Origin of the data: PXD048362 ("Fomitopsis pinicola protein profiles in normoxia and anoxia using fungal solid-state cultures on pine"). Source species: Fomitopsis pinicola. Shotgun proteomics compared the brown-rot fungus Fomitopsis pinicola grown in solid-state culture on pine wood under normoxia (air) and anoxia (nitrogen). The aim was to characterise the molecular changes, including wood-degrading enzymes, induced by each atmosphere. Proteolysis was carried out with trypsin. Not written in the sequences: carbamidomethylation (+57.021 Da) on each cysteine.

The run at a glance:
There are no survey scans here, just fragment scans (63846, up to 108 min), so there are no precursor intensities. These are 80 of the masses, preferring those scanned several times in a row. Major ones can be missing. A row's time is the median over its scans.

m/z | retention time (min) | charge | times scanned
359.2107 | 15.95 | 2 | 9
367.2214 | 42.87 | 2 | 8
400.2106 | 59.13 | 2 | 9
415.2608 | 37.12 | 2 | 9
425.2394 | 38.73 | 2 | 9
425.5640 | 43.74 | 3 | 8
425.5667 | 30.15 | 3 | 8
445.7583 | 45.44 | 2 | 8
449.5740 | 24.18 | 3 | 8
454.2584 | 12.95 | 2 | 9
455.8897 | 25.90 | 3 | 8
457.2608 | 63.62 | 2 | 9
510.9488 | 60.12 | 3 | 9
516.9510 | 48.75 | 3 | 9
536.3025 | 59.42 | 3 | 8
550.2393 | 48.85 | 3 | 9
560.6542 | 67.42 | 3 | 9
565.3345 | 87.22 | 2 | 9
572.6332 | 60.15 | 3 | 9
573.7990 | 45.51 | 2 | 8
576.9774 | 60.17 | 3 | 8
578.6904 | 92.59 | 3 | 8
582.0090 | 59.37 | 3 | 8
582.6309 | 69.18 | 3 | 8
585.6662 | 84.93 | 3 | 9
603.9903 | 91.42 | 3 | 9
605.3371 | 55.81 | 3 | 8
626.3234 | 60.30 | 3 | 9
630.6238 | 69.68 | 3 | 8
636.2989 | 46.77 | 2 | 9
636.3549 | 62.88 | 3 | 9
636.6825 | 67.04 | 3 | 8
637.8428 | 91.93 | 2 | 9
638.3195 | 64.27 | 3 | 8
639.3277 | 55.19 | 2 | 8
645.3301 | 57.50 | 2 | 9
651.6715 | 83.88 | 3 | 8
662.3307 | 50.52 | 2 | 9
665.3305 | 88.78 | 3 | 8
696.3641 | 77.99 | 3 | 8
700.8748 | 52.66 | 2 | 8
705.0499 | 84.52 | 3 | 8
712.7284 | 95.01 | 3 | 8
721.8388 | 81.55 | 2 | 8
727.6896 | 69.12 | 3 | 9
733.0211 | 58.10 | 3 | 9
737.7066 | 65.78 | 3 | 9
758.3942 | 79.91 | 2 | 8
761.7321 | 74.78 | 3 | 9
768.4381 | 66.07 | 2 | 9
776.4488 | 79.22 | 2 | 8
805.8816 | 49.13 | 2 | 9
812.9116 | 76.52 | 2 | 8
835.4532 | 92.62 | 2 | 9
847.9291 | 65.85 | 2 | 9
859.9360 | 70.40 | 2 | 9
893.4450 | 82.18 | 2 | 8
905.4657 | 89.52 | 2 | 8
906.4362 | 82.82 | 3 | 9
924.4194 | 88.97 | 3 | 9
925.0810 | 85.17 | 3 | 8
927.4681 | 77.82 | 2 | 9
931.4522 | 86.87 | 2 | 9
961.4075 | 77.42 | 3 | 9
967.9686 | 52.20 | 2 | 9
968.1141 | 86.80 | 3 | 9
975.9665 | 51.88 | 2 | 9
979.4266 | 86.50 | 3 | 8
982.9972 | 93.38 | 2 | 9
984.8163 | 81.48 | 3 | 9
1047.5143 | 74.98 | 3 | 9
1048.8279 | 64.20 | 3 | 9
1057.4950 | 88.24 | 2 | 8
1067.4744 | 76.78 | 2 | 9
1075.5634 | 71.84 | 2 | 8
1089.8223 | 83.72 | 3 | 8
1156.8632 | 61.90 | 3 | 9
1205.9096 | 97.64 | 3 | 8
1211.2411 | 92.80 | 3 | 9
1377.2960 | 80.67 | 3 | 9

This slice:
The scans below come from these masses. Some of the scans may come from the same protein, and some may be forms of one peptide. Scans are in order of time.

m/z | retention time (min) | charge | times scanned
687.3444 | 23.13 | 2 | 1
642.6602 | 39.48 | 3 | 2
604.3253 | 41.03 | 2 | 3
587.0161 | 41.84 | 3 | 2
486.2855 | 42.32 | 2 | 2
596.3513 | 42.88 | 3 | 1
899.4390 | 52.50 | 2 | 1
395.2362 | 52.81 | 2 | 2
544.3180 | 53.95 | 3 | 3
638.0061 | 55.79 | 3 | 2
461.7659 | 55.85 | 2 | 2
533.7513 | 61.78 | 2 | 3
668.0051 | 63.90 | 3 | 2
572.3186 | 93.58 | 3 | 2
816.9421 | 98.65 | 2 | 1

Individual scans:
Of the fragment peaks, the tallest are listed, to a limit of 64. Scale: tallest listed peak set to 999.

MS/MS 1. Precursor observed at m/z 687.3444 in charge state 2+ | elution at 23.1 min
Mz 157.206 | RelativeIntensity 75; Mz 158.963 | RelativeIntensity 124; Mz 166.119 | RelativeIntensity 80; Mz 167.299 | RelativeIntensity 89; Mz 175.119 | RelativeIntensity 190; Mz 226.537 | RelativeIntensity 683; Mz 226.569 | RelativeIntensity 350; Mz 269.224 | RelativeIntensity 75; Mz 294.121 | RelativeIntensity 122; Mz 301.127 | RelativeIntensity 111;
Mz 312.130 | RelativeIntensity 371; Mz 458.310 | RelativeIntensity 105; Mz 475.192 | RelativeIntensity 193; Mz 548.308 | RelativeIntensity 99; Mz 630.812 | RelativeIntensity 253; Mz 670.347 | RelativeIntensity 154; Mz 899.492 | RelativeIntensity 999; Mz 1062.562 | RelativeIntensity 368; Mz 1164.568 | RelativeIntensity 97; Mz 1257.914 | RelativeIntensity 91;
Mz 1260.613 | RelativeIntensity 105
First choice: SSHYPNEIVTAR (90%)
Interpreted peaks: 175.119 (y1), 899.492 (y8), 1062.562 (y9), 312.130 (b3), 475.192 (b4), 294.121 (b3-H2O), 301.127 (internal HY)

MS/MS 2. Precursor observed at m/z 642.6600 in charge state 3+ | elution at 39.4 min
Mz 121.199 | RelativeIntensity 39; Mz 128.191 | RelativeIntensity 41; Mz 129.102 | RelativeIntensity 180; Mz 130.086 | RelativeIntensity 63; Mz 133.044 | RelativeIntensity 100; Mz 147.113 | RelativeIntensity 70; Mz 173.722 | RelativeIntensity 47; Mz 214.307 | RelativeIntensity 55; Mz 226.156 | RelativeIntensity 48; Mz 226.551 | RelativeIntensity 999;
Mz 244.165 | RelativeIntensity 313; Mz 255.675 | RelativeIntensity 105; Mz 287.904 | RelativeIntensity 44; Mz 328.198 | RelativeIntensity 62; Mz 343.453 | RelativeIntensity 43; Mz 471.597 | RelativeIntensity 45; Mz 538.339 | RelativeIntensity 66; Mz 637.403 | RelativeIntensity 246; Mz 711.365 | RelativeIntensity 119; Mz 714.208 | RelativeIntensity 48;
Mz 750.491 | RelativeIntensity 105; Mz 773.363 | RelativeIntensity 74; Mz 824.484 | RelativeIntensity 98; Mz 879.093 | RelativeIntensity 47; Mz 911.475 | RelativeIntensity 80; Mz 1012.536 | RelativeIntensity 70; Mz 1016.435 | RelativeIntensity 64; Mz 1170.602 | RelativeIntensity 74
First choice: KAQPIVICNEDDEGIPK (99%)
Interpreted peaks: 147.113 (y1), 244.165 (y2), 773.363 (y7), 1016.435 (y9), 328.198 (b3), 538.339 (b5), 637.403 (b6), 750.491 (b7), 129.102 (y1-H2O), 130.086 (y1-NH3), 226.156 (y2-H2O), 133.044 (immonium C(cam))

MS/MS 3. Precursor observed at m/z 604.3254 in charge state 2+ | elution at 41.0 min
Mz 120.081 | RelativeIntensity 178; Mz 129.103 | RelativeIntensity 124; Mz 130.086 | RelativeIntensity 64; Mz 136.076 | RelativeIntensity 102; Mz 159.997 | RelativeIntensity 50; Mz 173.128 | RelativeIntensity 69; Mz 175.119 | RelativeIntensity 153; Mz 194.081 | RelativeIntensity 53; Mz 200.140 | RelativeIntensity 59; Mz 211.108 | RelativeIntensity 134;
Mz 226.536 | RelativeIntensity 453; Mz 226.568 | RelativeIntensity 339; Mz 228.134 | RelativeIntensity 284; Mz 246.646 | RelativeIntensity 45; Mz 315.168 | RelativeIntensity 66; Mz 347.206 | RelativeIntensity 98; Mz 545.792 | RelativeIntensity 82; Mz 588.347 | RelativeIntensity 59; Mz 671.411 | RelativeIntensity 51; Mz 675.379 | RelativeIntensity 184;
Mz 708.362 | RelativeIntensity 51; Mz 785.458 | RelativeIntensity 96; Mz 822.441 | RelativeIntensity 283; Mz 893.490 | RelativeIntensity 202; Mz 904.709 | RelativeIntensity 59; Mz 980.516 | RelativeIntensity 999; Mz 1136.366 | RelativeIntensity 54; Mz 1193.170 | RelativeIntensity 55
First choice: VQSAFSQITAR (99%)
Interpreted peaks: 175.119 (y1), 347.206 (y3), 588.347 (y5), 675.379 (y6), 822.441 (y7), 893.490 (y8), 980.516 (y9), 228.134 (b2), 315.168 (b3), 545.792 (y10-H2O(2+)), 211.108 (b2-NH3), 200.140 (a2), 120.081 (immonium F)

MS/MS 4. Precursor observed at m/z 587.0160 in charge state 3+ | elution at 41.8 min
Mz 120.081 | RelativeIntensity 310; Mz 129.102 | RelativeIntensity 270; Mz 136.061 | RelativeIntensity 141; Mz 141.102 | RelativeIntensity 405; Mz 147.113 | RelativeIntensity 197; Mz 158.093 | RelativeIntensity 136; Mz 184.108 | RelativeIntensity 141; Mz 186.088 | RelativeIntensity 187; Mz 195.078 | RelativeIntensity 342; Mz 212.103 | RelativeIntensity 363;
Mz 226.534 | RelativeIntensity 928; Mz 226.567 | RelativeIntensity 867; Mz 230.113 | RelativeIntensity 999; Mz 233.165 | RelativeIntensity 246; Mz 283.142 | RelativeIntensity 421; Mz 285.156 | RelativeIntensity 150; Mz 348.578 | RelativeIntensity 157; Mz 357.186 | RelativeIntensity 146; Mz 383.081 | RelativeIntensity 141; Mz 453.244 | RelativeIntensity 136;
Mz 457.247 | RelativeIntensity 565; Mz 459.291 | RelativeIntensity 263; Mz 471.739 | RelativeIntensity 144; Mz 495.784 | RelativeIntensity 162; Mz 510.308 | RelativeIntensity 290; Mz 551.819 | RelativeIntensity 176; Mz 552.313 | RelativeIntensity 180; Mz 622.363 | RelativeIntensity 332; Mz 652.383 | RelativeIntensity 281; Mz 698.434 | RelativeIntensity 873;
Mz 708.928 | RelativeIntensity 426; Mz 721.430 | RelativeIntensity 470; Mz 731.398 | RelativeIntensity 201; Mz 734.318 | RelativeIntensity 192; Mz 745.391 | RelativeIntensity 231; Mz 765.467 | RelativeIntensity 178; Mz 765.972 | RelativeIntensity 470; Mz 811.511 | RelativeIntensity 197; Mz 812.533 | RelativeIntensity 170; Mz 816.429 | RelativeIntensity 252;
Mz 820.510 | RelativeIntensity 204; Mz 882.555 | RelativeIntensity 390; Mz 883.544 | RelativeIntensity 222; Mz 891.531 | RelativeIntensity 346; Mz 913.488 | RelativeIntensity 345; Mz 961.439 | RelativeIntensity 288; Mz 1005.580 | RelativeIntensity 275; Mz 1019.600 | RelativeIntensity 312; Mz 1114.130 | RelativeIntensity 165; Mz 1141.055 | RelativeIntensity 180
First choice: TQIINGLHALPGQIRK (99%)
Interpreted peaks: 147.113 (y1), 698.434 (y6), 811.511 (y7), 882.555 (y8), 1019.600 (y9), 510.308 (y9(2+)), 652.383 (y12(2+)), 708.928 (y13(2+)), 765.467 (y14(2+)), 230.113 (b2), 129.102 (y1-H2O), 212.103 (b2-H2O), 552.313 (b5-H2O), 285.156 (internal ING)
Likely interfering peptide: APNAVVYAQLK, charge 2, m/z 587.34; its peaks: 283.142 (b3), 453.244 (b5), 459.291 (y4), 721.430 (y6), 891.531 (y8)

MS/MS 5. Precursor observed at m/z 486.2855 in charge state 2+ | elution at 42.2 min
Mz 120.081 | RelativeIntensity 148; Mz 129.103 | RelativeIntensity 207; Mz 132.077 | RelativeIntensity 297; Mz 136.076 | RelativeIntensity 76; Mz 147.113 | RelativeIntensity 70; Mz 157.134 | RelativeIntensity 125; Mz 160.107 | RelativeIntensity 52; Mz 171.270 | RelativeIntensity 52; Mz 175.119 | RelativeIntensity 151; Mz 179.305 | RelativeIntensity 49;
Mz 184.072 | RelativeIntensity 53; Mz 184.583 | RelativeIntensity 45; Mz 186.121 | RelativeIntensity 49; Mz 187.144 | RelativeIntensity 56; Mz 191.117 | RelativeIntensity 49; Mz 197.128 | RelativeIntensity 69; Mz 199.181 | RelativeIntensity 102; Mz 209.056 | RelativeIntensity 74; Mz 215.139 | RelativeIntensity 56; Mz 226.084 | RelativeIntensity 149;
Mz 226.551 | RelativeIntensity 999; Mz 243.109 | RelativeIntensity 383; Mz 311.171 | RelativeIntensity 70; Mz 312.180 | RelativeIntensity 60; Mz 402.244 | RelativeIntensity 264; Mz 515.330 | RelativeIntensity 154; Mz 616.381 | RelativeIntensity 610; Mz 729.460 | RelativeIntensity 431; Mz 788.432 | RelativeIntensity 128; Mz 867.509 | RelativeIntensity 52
First choice: NQITLGGLR (99%)
Interpreted peaks: 175.119 (y1), 402.244 (y4), 515.330 (y5), 616.381 (y6), 729.460 (y7), 243.109 (b2), 226.084 (b2-NH3), 187.144 (internal IT-CO), 197.128 (internal IT-H2O), 215.139 (internal IT)

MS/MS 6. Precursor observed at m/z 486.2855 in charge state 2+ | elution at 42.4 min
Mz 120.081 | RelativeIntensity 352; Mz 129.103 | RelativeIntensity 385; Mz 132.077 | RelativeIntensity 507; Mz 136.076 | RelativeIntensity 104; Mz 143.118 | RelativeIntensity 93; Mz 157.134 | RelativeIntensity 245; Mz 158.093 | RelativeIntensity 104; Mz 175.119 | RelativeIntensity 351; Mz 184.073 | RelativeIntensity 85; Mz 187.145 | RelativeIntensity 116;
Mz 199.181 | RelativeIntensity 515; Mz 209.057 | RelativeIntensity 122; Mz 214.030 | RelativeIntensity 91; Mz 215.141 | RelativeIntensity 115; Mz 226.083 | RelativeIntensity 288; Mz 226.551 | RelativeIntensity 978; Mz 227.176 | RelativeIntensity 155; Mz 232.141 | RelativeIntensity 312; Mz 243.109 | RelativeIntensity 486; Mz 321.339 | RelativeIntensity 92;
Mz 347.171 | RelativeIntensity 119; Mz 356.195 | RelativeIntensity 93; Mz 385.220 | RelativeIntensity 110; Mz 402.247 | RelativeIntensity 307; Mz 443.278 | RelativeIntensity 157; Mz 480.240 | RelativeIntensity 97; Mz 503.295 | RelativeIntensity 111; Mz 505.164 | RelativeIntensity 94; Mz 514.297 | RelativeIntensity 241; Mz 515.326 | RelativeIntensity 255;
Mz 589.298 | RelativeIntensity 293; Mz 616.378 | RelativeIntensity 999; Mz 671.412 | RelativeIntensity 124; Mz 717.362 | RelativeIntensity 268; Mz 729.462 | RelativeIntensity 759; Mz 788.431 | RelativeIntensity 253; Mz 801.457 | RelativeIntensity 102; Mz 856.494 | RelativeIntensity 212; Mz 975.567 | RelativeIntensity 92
The same precursor as scan 5 and at about the same time. Recurring here: scan 5's b2, y1, y4, y5, y6 and y7.
First choice: NQITLGGLR (99%)
Interpreted peaks: 175.119 (y1), 402.247 (y4), 515.326 (y5), 616.378 (y6), 729.462 (y7), 243.109 (b2), 356.195 (b3), 158.093 (y1-NH3), 385.220 (y4-NH3), 226.083 (b2-NH3)

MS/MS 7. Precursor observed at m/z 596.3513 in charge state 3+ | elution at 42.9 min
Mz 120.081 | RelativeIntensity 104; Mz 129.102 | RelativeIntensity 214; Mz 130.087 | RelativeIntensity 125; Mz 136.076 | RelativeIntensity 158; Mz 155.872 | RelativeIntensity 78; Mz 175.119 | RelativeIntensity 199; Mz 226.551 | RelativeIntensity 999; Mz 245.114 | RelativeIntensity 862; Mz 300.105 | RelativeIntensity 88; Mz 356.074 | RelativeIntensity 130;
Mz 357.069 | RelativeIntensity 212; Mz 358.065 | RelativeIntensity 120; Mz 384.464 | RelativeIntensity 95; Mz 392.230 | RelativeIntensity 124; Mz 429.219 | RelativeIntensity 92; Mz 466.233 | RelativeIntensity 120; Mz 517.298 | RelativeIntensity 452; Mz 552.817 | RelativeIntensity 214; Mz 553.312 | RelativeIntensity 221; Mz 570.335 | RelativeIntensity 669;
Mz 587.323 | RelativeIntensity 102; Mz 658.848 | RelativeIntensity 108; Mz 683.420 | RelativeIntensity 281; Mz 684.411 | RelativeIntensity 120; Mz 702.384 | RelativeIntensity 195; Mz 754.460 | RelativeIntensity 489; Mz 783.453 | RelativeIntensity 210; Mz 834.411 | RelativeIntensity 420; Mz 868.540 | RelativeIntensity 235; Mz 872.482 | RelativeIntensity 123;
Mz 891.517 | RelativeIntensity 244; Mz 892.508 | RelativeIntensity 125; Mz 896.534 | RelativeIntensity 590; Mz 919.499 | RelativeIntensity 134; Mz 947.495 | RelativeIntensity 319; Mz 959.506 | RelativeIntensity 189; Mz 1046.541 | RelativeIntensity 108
First choice: RTQIINGLHALPGQIR (90%)
Interpreted peaks: 175.119 (y1), 570.335 (y5), 683.420 (y6), 754.460 (y7), 891.517 (y8), 783.453 (b7), 392.230 (b7(2+)), 896.534 (b8), 517.298 (b9(2+)), 552.817 (b10(2+)), 553.312 (y5-NH3), 868.540 (a8)

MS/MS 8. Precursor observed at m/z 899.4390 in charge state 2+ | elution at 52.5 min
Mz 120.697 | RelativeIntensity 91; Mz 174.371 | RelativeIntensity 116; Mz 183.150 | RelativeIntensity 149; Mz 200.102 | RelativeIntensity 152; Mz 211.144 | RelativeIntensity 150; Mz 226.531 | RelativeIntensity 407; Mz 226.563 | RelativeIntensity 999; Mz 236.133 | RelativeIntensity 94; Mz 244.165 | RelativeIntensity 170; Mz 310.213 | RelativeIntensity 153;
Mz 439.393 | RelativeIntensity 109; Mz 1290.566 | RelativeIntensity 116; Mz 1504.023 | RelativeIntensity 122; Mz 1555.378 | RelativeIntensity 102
First choice: AQPIVICNEDDEGIPK (60%)
Interpreted peaks: 244.165 (y2), 200.102 (b2)

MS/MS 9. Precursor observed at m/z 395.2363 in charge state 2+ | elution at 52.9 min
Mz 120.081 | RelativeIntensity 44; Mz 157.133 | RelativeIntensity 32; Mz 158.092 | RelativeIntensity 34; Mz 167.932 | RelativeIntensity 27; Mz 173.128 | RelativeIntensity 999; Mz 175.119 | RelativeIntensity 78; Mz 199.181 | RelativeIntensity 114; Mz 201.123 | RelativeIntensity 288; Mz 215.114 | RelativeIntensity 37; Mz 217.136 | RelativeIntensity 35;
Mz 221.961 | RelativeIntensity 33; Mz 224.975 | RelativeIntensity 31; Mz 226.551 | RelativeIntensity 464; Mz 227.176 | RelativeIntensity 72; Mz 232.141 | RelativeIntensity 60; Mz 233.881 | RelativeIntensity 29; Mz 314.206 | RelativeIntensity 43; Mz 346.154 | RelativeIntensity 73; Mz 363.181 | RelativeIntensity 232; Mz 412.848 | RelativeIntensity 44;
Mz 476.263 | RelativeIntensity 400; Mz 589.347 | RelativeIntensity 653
First choice: SLLIMGR (50%); else SLLLMGR (50%)
These differ only by I and L, which have the same mass.
Interpreted peaks (first sequence): 175.119 (y1), 232.141 (y2), 363.181 (y3), 476.263 (y4), 589.347 (y5), 201.123 (b2), 314.206 (b3), 158.092 (y1-NH3), 215.114 (y2-NH3), 346.154 (y3-NH3), 173.128 (a2), 199.181 (internal LL-CO), 227.176 (internal LL)

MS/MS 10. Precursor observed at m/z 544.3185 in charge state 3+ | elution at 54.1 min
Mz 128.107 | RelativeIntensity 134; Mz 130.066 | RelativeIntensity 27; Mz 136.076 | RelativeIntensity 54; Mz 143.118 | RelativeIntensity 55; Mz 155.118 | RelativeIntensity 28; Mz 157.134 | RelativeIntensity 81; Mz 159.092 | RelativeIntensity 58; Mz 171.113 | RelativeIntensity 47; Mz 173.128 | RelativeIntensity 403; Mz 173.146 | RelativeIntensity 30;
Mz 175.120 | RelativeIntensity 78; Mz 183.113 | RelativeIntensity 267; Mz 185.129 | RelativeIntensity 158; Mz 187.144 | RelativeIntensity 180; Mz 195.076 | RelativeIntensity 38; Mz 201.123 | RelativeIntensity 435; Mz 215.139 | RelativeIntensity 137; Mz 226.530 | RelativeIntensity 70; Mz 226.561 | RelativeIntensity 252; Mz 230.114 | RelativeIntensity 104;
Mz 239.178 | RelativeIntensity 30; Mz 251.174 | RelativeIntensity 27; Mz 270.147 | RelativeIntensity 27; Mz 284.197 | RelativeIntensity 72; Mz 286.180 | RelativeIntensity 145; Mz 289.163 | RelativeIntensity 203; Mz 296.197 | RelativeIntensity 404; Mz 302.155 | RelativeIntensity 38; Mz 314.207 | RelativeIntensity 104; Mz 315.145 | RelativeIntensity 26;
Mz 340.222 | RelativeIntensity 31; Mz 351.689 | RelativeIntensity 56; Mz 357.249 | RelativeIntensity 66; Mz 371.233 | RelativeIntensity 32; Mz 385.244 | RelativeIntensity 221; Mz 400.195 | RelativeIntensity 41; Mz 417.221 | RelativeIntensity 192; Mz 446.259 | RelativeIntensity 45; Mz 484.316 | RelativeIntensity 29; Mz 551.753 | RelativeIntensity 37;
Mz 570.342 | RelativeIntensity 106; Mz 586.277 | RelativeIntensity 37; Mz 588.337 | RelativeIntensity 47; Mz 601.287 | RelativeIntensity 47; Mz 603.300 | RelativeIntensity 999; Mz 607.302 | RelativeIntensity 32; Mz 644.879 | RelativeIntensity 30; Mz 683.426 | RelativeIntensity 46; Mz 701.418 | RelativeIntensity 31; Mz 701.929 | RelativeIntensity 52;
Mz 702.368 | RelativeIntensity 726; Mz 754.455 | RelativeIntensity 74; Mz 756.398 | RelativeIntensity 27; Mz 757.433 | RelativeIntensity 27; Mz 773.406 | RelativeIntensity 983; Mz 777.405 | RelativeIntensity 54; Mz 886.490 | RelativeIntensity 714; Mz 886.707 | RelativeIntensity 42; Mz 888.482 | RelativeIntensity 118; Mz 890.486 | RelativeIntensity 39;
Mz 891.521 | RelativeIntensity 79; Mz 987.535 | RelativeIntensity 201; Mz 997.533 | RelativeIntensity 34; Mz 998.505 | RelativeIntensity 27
Relative to scan 4, the neutral mass is about 128.09 Da lighter. Recurring here: that scan's b2. Shifted by that mass, divided by the ion's charge: that scan's y6 to 570.342 (y5 here), y7 to 683.426 (y6 here), y8 to 754.455 (y7 here), y9 to 891.521 (y8 here), y9(2+) to 446.259 (y8(2+) here).
First choice: TQIINGLHALPGQIR (90%)
Interpreted peaks: 175.120 (y1), 570.342 (y5), 683.426 (y6), 754.455 (y7), 891.521 (y8), 446.259 (y8(2+)), 588.337 (y11(2+)), 644.879 (y12(2+)), 701.418 (y13(2+)), 230.114 (b2)
Likely interfering peptide: VTLAVWQGGR, charge 2, m/z 543.81; its peaks: 201.123 (b2), 289.163 (y3), 314.207 (b3), 385.244 (b4), 417.221 (y4), 484.316 (b5), 603.300 (y5), 702.368 (y6), 773.406 (y7), 886.490 (y8), 987.535 (y9)

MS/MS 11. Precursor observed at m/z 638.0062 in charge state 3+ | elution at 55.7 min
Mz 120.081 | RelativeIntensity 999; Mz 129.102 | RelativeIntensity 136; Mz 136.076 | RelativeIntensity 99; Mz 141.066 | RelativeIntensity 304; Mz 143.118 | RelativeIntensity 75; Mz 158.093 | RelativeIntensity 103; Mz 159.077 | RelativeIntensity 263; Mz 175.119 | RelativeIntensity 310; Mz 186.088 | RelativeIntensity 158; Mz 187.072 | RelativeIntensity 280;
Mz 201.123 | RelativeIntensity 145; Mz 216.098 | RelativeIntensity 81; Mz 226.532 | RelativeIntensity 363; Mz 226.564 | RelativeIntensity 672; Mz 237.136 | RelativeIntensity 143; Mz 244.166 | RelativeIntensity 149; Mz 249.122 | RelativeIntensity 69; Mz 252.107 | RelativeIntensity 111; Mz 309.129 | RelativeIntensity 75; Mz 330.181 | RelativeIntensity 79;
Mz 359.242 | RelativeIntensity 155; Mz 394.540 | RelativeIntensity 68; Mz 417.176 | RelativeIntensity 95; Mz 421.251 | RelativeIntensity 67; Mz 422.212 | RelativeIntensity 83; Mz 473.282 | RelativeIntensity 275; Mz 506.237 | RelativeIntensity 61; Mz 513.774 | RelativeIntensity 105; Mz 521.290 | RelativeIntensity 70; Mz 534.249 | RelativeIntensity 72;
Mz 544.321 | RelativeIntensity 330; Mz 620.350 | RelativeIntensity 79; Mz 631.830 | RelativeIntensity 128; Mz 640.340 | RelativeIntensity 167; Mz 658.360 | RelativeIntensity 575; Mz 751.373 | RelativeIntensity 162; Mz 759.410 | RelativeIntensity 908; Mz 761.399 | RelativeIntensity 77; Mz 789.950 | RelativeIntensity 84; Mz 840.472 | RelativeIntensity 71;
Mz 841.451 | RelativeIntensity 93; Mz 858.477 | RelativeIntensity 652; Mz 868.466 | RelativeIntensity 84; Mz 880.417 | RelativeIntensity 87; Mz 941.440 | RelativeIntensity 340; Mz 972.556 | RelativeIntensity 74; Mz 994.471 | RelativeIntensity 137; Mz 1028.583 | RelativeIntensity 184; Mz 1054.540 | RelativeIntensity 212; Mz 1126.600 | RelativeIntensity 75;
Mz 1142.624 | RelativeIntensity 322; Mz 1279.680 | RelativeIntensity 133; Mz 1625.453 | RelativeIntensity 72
First choice: ADFTVVHNGIVTNANALR (99%)
Interpreted peaks: 175.119 (y1), 359.242 (y3), 473.282 (y4), 544.321 (y5), 658.360 (y6), 759.410 (y7), 858.477 (y8), 1028.583 (y10), 1142.624 (y11), 1279.680 (y12), 640.340 (y12(2+)), 789.950 (y15(2+)), 187.072 (b2), 534.249 (b5), 941.440 (b9), 1054.540 (b10), 158.093 (y1-NH3), 840.472 (y8-H2O), 841.451 (y8-NH3), 631.830 (y12-NH3(2+)), 417.176 (b4-H2O), 159.077 (a2), 186.088 (internal NA), 201.123 (internal TV), 216.098 (internal TN), 237.136 (internal VH), 249.122 (internal FT), 252.107 (internal HN), 309.129 (internal HNG), 422.212 (internal HNGI), 120.081 (immonium F)

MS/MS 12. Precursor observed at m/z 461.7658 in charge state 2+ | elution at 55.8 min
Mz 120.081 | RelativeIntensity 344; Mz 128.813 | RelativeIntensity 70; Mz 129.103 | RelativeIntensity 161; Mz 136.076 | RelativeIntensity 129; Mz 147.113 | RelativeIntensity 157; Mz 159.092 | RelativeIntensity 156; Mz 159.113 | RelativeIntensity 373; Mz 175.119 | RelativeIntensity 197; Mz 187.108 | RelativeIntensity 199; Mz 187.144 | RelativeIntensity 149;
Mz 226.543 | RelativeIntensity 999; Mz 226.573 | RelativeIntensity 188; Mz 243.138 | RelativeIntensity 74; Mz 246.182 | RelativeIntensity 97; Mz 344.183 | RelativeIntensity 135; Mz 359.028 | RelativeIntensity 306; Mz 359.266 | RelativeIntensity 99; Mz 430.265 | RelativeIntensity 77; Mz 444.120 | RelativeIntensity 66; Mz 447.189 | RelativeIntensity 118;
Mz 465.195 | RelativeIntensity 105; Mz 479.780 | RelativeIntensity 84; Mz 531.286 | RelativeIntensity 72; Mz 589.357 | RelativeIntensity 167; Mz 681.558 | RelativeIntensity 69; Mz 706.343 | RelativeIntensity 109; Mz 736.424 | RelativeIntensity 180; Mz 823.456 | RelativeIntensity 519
First choice: VSFTELVK (99%)
Interpreted peaks: 147.113 (y1), 246.182 (y2), 359.266 (y3), 589.357 (y5), 736.424 (y6), 823.456 (y7), 187.108 (b2), 129.103 (y1-H2O), 159.113 (a2), 344.183 (internal TEL), 465.195 (internal SFTE), 120.081 (immonium F)

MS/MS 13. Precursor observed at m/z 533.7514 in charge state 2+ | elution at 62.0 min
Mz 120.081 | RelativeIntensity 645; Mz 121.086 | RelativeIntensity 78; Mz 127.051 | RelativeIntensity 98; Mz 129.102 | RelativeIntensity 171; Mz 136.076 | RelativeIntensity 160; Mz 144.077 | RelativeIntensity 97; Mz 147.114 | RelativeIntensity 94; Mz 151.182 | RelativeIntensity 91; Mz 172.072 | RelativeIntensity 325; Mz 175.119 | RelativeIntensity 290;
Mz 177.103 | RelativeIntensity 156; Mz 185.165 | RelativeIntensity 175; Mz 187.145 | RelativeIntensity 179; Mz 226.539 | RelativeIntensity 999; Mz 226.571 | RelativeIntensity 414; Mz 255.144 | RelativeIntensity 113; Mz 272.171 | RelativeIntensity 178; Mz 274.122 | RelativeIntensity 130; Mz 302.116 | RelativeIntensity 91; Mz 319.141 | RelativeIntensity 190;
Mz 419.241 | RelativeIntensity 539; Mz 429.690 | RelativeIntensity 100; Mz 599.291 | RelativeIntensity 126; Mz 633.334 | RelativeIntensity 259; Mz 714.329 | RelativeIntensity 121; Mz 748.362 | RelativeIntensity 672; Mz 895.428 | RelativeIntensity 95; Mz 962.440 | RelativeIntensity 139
First choice: NGFDVDFPR (99%)
Interpreted peaks: 175.119 (y1), 272.171 (y2), 419.241 (y3), 633.334 (y5), 748.362 (y6), 895.428 (y7), 172.072 (b2), 319.141 (b3), 255.144 (y2-NH3), 302.116 (b3-NH3), 144.077 (a2), 120.081 (immonium F), 121.086 (immonium F 13C)

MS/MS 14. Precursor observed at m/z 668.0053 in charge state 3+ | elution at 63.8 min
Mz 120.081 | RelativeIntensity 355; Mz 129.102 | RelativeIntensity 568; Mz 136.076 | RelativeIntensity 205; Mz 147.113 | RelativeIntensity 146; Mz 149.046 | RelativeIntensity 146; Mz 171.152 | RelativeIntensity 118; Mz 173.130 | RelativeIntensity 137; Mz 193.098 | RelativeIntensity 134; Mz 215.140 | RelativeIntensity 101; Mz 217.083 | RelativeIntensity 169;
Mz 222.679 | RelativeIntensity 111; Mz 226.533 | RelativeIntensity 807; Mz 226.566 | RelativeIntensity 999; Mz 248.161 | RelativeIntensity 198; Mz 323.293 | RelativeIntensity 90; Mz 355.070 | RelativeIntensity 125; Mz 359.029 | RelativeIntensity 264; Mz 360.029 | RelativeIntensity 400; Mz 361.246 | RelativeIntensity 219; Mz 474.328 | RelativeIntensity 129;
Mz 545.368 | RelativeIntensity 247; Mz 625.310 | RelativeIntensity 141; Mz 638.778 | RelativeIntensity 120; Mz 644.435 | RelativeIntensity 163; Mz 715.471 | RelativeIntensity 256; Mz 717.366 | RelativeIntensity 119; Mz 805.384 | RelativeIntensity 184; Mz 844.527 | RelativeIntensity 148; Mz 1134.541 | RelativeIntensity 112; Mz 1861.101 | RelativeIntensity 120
First choice: GYKFESETDTEAVAILTK (99%)
Interpreted peaks: 147.113 (y1), 248.161 (y2), 361.246 (y3), 474.328 (y4), 545.368 (y5), 644.435 (y6), 715.471 (y7), 844.527 (y8), 129.102 (y1-H2O), 193.098 (a2), 120.081 (immonium F), 136.076 (immonium Y)

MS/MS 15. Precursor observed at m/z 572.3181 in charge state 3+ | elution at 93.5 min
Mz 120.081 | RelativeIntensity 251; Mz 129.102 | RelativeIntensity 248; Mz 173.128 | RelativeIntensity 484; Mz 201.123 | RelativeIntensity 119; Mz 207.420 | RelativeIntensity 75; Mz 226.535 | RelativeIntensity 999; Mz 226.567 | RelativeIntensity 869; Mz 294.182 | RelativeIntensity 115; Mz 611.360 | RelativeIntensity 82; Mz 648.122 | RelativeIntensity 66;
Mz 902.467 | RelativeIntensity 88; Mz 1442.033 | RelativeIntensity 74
First choice: TVLKELEGSFAFVFK (90%)
Interpreted peaks: 294.182 (y2), 611.360 (y5), 902.467 (y8), 201.123 (b2), 129.102 (y1-H2O), 173.128 (a2), 120.081 (immonium F)

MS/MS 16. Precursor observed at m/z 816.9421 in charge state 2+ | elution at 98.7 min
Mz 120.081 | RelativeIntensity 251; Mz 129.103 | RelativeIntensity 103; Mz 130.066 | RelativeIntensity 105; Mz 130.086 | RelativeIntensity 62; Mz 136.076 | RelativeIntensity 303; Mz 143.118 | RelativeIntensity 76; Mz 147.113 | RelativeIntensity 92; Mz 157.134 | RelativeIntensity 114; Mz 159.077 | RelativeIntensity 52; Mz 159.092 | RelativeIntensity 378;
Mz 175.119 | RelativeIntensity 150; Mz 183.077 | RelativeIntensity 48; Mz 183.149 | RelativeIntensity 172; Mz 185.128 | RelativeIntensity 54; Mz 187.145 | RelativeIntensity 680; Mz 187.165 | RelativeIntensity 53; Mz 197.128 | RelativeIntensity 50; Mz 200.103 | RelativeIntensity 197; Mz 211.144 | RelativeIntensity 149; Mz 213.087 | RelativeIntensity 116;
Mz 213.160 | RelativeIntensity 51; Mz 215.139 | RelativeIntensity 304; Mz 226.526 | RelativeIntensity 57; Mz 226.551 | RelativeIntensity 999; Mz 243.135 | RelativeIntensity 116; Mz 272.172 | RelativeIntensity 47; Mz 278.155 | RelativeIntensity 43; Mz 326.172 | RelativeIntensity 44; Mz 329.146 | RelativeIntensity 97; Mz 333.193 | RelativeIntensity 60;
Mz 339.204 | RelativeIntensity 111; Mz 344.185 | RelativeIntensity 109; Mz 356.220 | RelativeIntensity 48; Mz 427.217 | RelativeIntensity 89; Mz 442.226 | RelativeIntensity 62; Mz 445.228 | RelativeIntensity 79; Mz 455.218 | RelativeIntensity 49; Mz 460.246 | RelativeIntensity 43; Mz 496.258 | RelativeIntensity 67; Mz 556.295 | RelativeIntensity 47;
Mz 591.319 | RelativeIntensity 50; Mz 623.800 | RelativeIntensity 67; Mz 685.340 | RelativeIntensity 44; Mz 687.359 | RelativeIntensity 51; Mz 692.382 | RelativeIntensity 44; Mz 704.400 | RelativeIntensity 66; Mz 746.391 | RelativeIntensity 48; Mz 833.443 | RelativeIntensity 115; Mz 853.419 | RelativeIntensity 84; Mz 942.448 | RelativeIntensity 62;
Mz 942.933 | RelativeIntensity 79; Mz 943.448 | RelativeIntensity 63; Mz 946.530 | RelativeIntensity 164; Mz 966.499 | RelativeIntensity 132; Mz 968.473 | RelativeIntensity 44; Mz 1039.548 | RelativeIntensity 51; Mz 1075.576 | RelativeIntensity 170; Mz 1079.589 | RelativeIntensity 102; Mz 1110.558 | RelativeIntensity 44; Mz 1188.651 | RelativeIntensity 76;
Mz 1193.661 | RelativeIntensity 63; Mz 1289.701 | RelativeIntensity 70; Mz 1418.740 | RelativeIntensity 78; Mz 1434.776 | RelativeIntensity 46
First choice: TIETLEIELAEIMK (99%)
Interpreted peaks: 147.113 (y1), 278.155 (y2), 591.319 (y5), 704.400 (y6), 833.443 (y7), 946.530 (y8), 1075.576 (y9), 1188.651 (y10), 1289.701 (y11), 1418.740 (y12), 215.139 (b2), 344.185 (b3), 445.228 (b4), 687.359 (b6), 129.103 (y1-H2O), 130.086 (y1-NH3), 197.128 (b2-H2O), 326.172 (b3-H2O), 427.217 (b4-H2O), 187.145 (a2), 356.220 (internal LEI)

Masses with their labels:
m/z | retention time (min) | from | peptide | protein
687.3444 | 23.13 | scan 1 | SSHYPNEIVTAR | glutamine--fructose-6-phosphate transaminase (isomerizing) (S8F1D6)
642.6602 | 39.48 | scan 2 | KAQPIVICNEDDEGIPK | glutamine--fructose-6-phosphate transaminase (isomerizing) (S8F1D6)
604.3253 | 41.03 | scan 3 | VQSAFSQITAR | glutamine--fructose-6-phosphate transaminase (isomerizing) (S8F1D6)
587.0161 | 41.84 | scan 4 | TQIINGLHALPGQIRK | glutamine--fructose-6-phosphate transaminase (isomerizing) (S8F1D6)
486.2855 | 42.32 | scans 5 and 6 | NQITLGGLR | glutamine--fructose-6-phosphate transaminase (isomerizing) (S8F1D6)
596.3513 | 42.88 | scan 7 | RTQIINGLHALPGQIR | glutamine--fructose-6-phosphate transaminase (isomerizing) (S8F1D6)
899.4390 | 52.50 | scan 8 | AQPIVICNEDDEGIPK (uncertain) | glutamine--fructose-6-phosphate transaminase (isomerizing) (S8F1D6), if the peptide is right
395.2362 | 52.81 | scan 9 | SLLIMGR (I or L uncertain) | glutamine--fructose-6-phosphate transaminase (isomerizing) (S8F1D6)
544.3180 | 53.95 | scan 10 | TQIINGLHALPGQIR | glutamine--fructose-6-phosphate transaminase (isomerizing) (S8F1D6)
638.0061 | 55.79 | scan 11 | ADFTVVHNGIVTNANALR | glutamine--fructose-6-phosphate transaminase (isomerizing) (S8F1D6)
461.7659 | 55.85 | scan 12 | VSFTELVK | glutamine--fructose-6-phosphate transaminase (isomerizing) (S8F1D6)
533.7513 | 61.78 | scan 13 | NGFDVDFPR | glutamine--fructose-6-phosphate transaminase (isomerizing) (S8F1D6)
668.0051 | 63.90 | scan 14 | GYKFESETDTEAVAILTK | glutamine--fructose-6-phosphate transaminase (isomerizing) (S8F1D6)
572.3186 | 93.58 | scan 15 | TVLKELEGSFAFVFK | glutamine--fructose-6-phosphate transaminase (isomerizing) (S8F1D6)
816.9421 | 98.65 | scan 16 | TIETLEIELAEIMK | glutamine--fructose-6-phosphate transaminase (isomerizing) (S8F1D6)

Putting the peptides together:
- Scans 1, 2, 3, 4, 5, 6, 7, 9, 10, 11, 12, 13, 14, 15 and 16: 14 peptides of glutamine--fructose-6-phosphate transaminase (isomerizing) (FOMPIDRAFT_1025697, S8F1D6, Fomitopsis schrenkii). These scans cover residues 108-125, 132-149, 160-194, 321-334, 365-373, 519-535, 556-562, 619-646 and 680-688 of its 697 residues. Scan 8 may belong here too.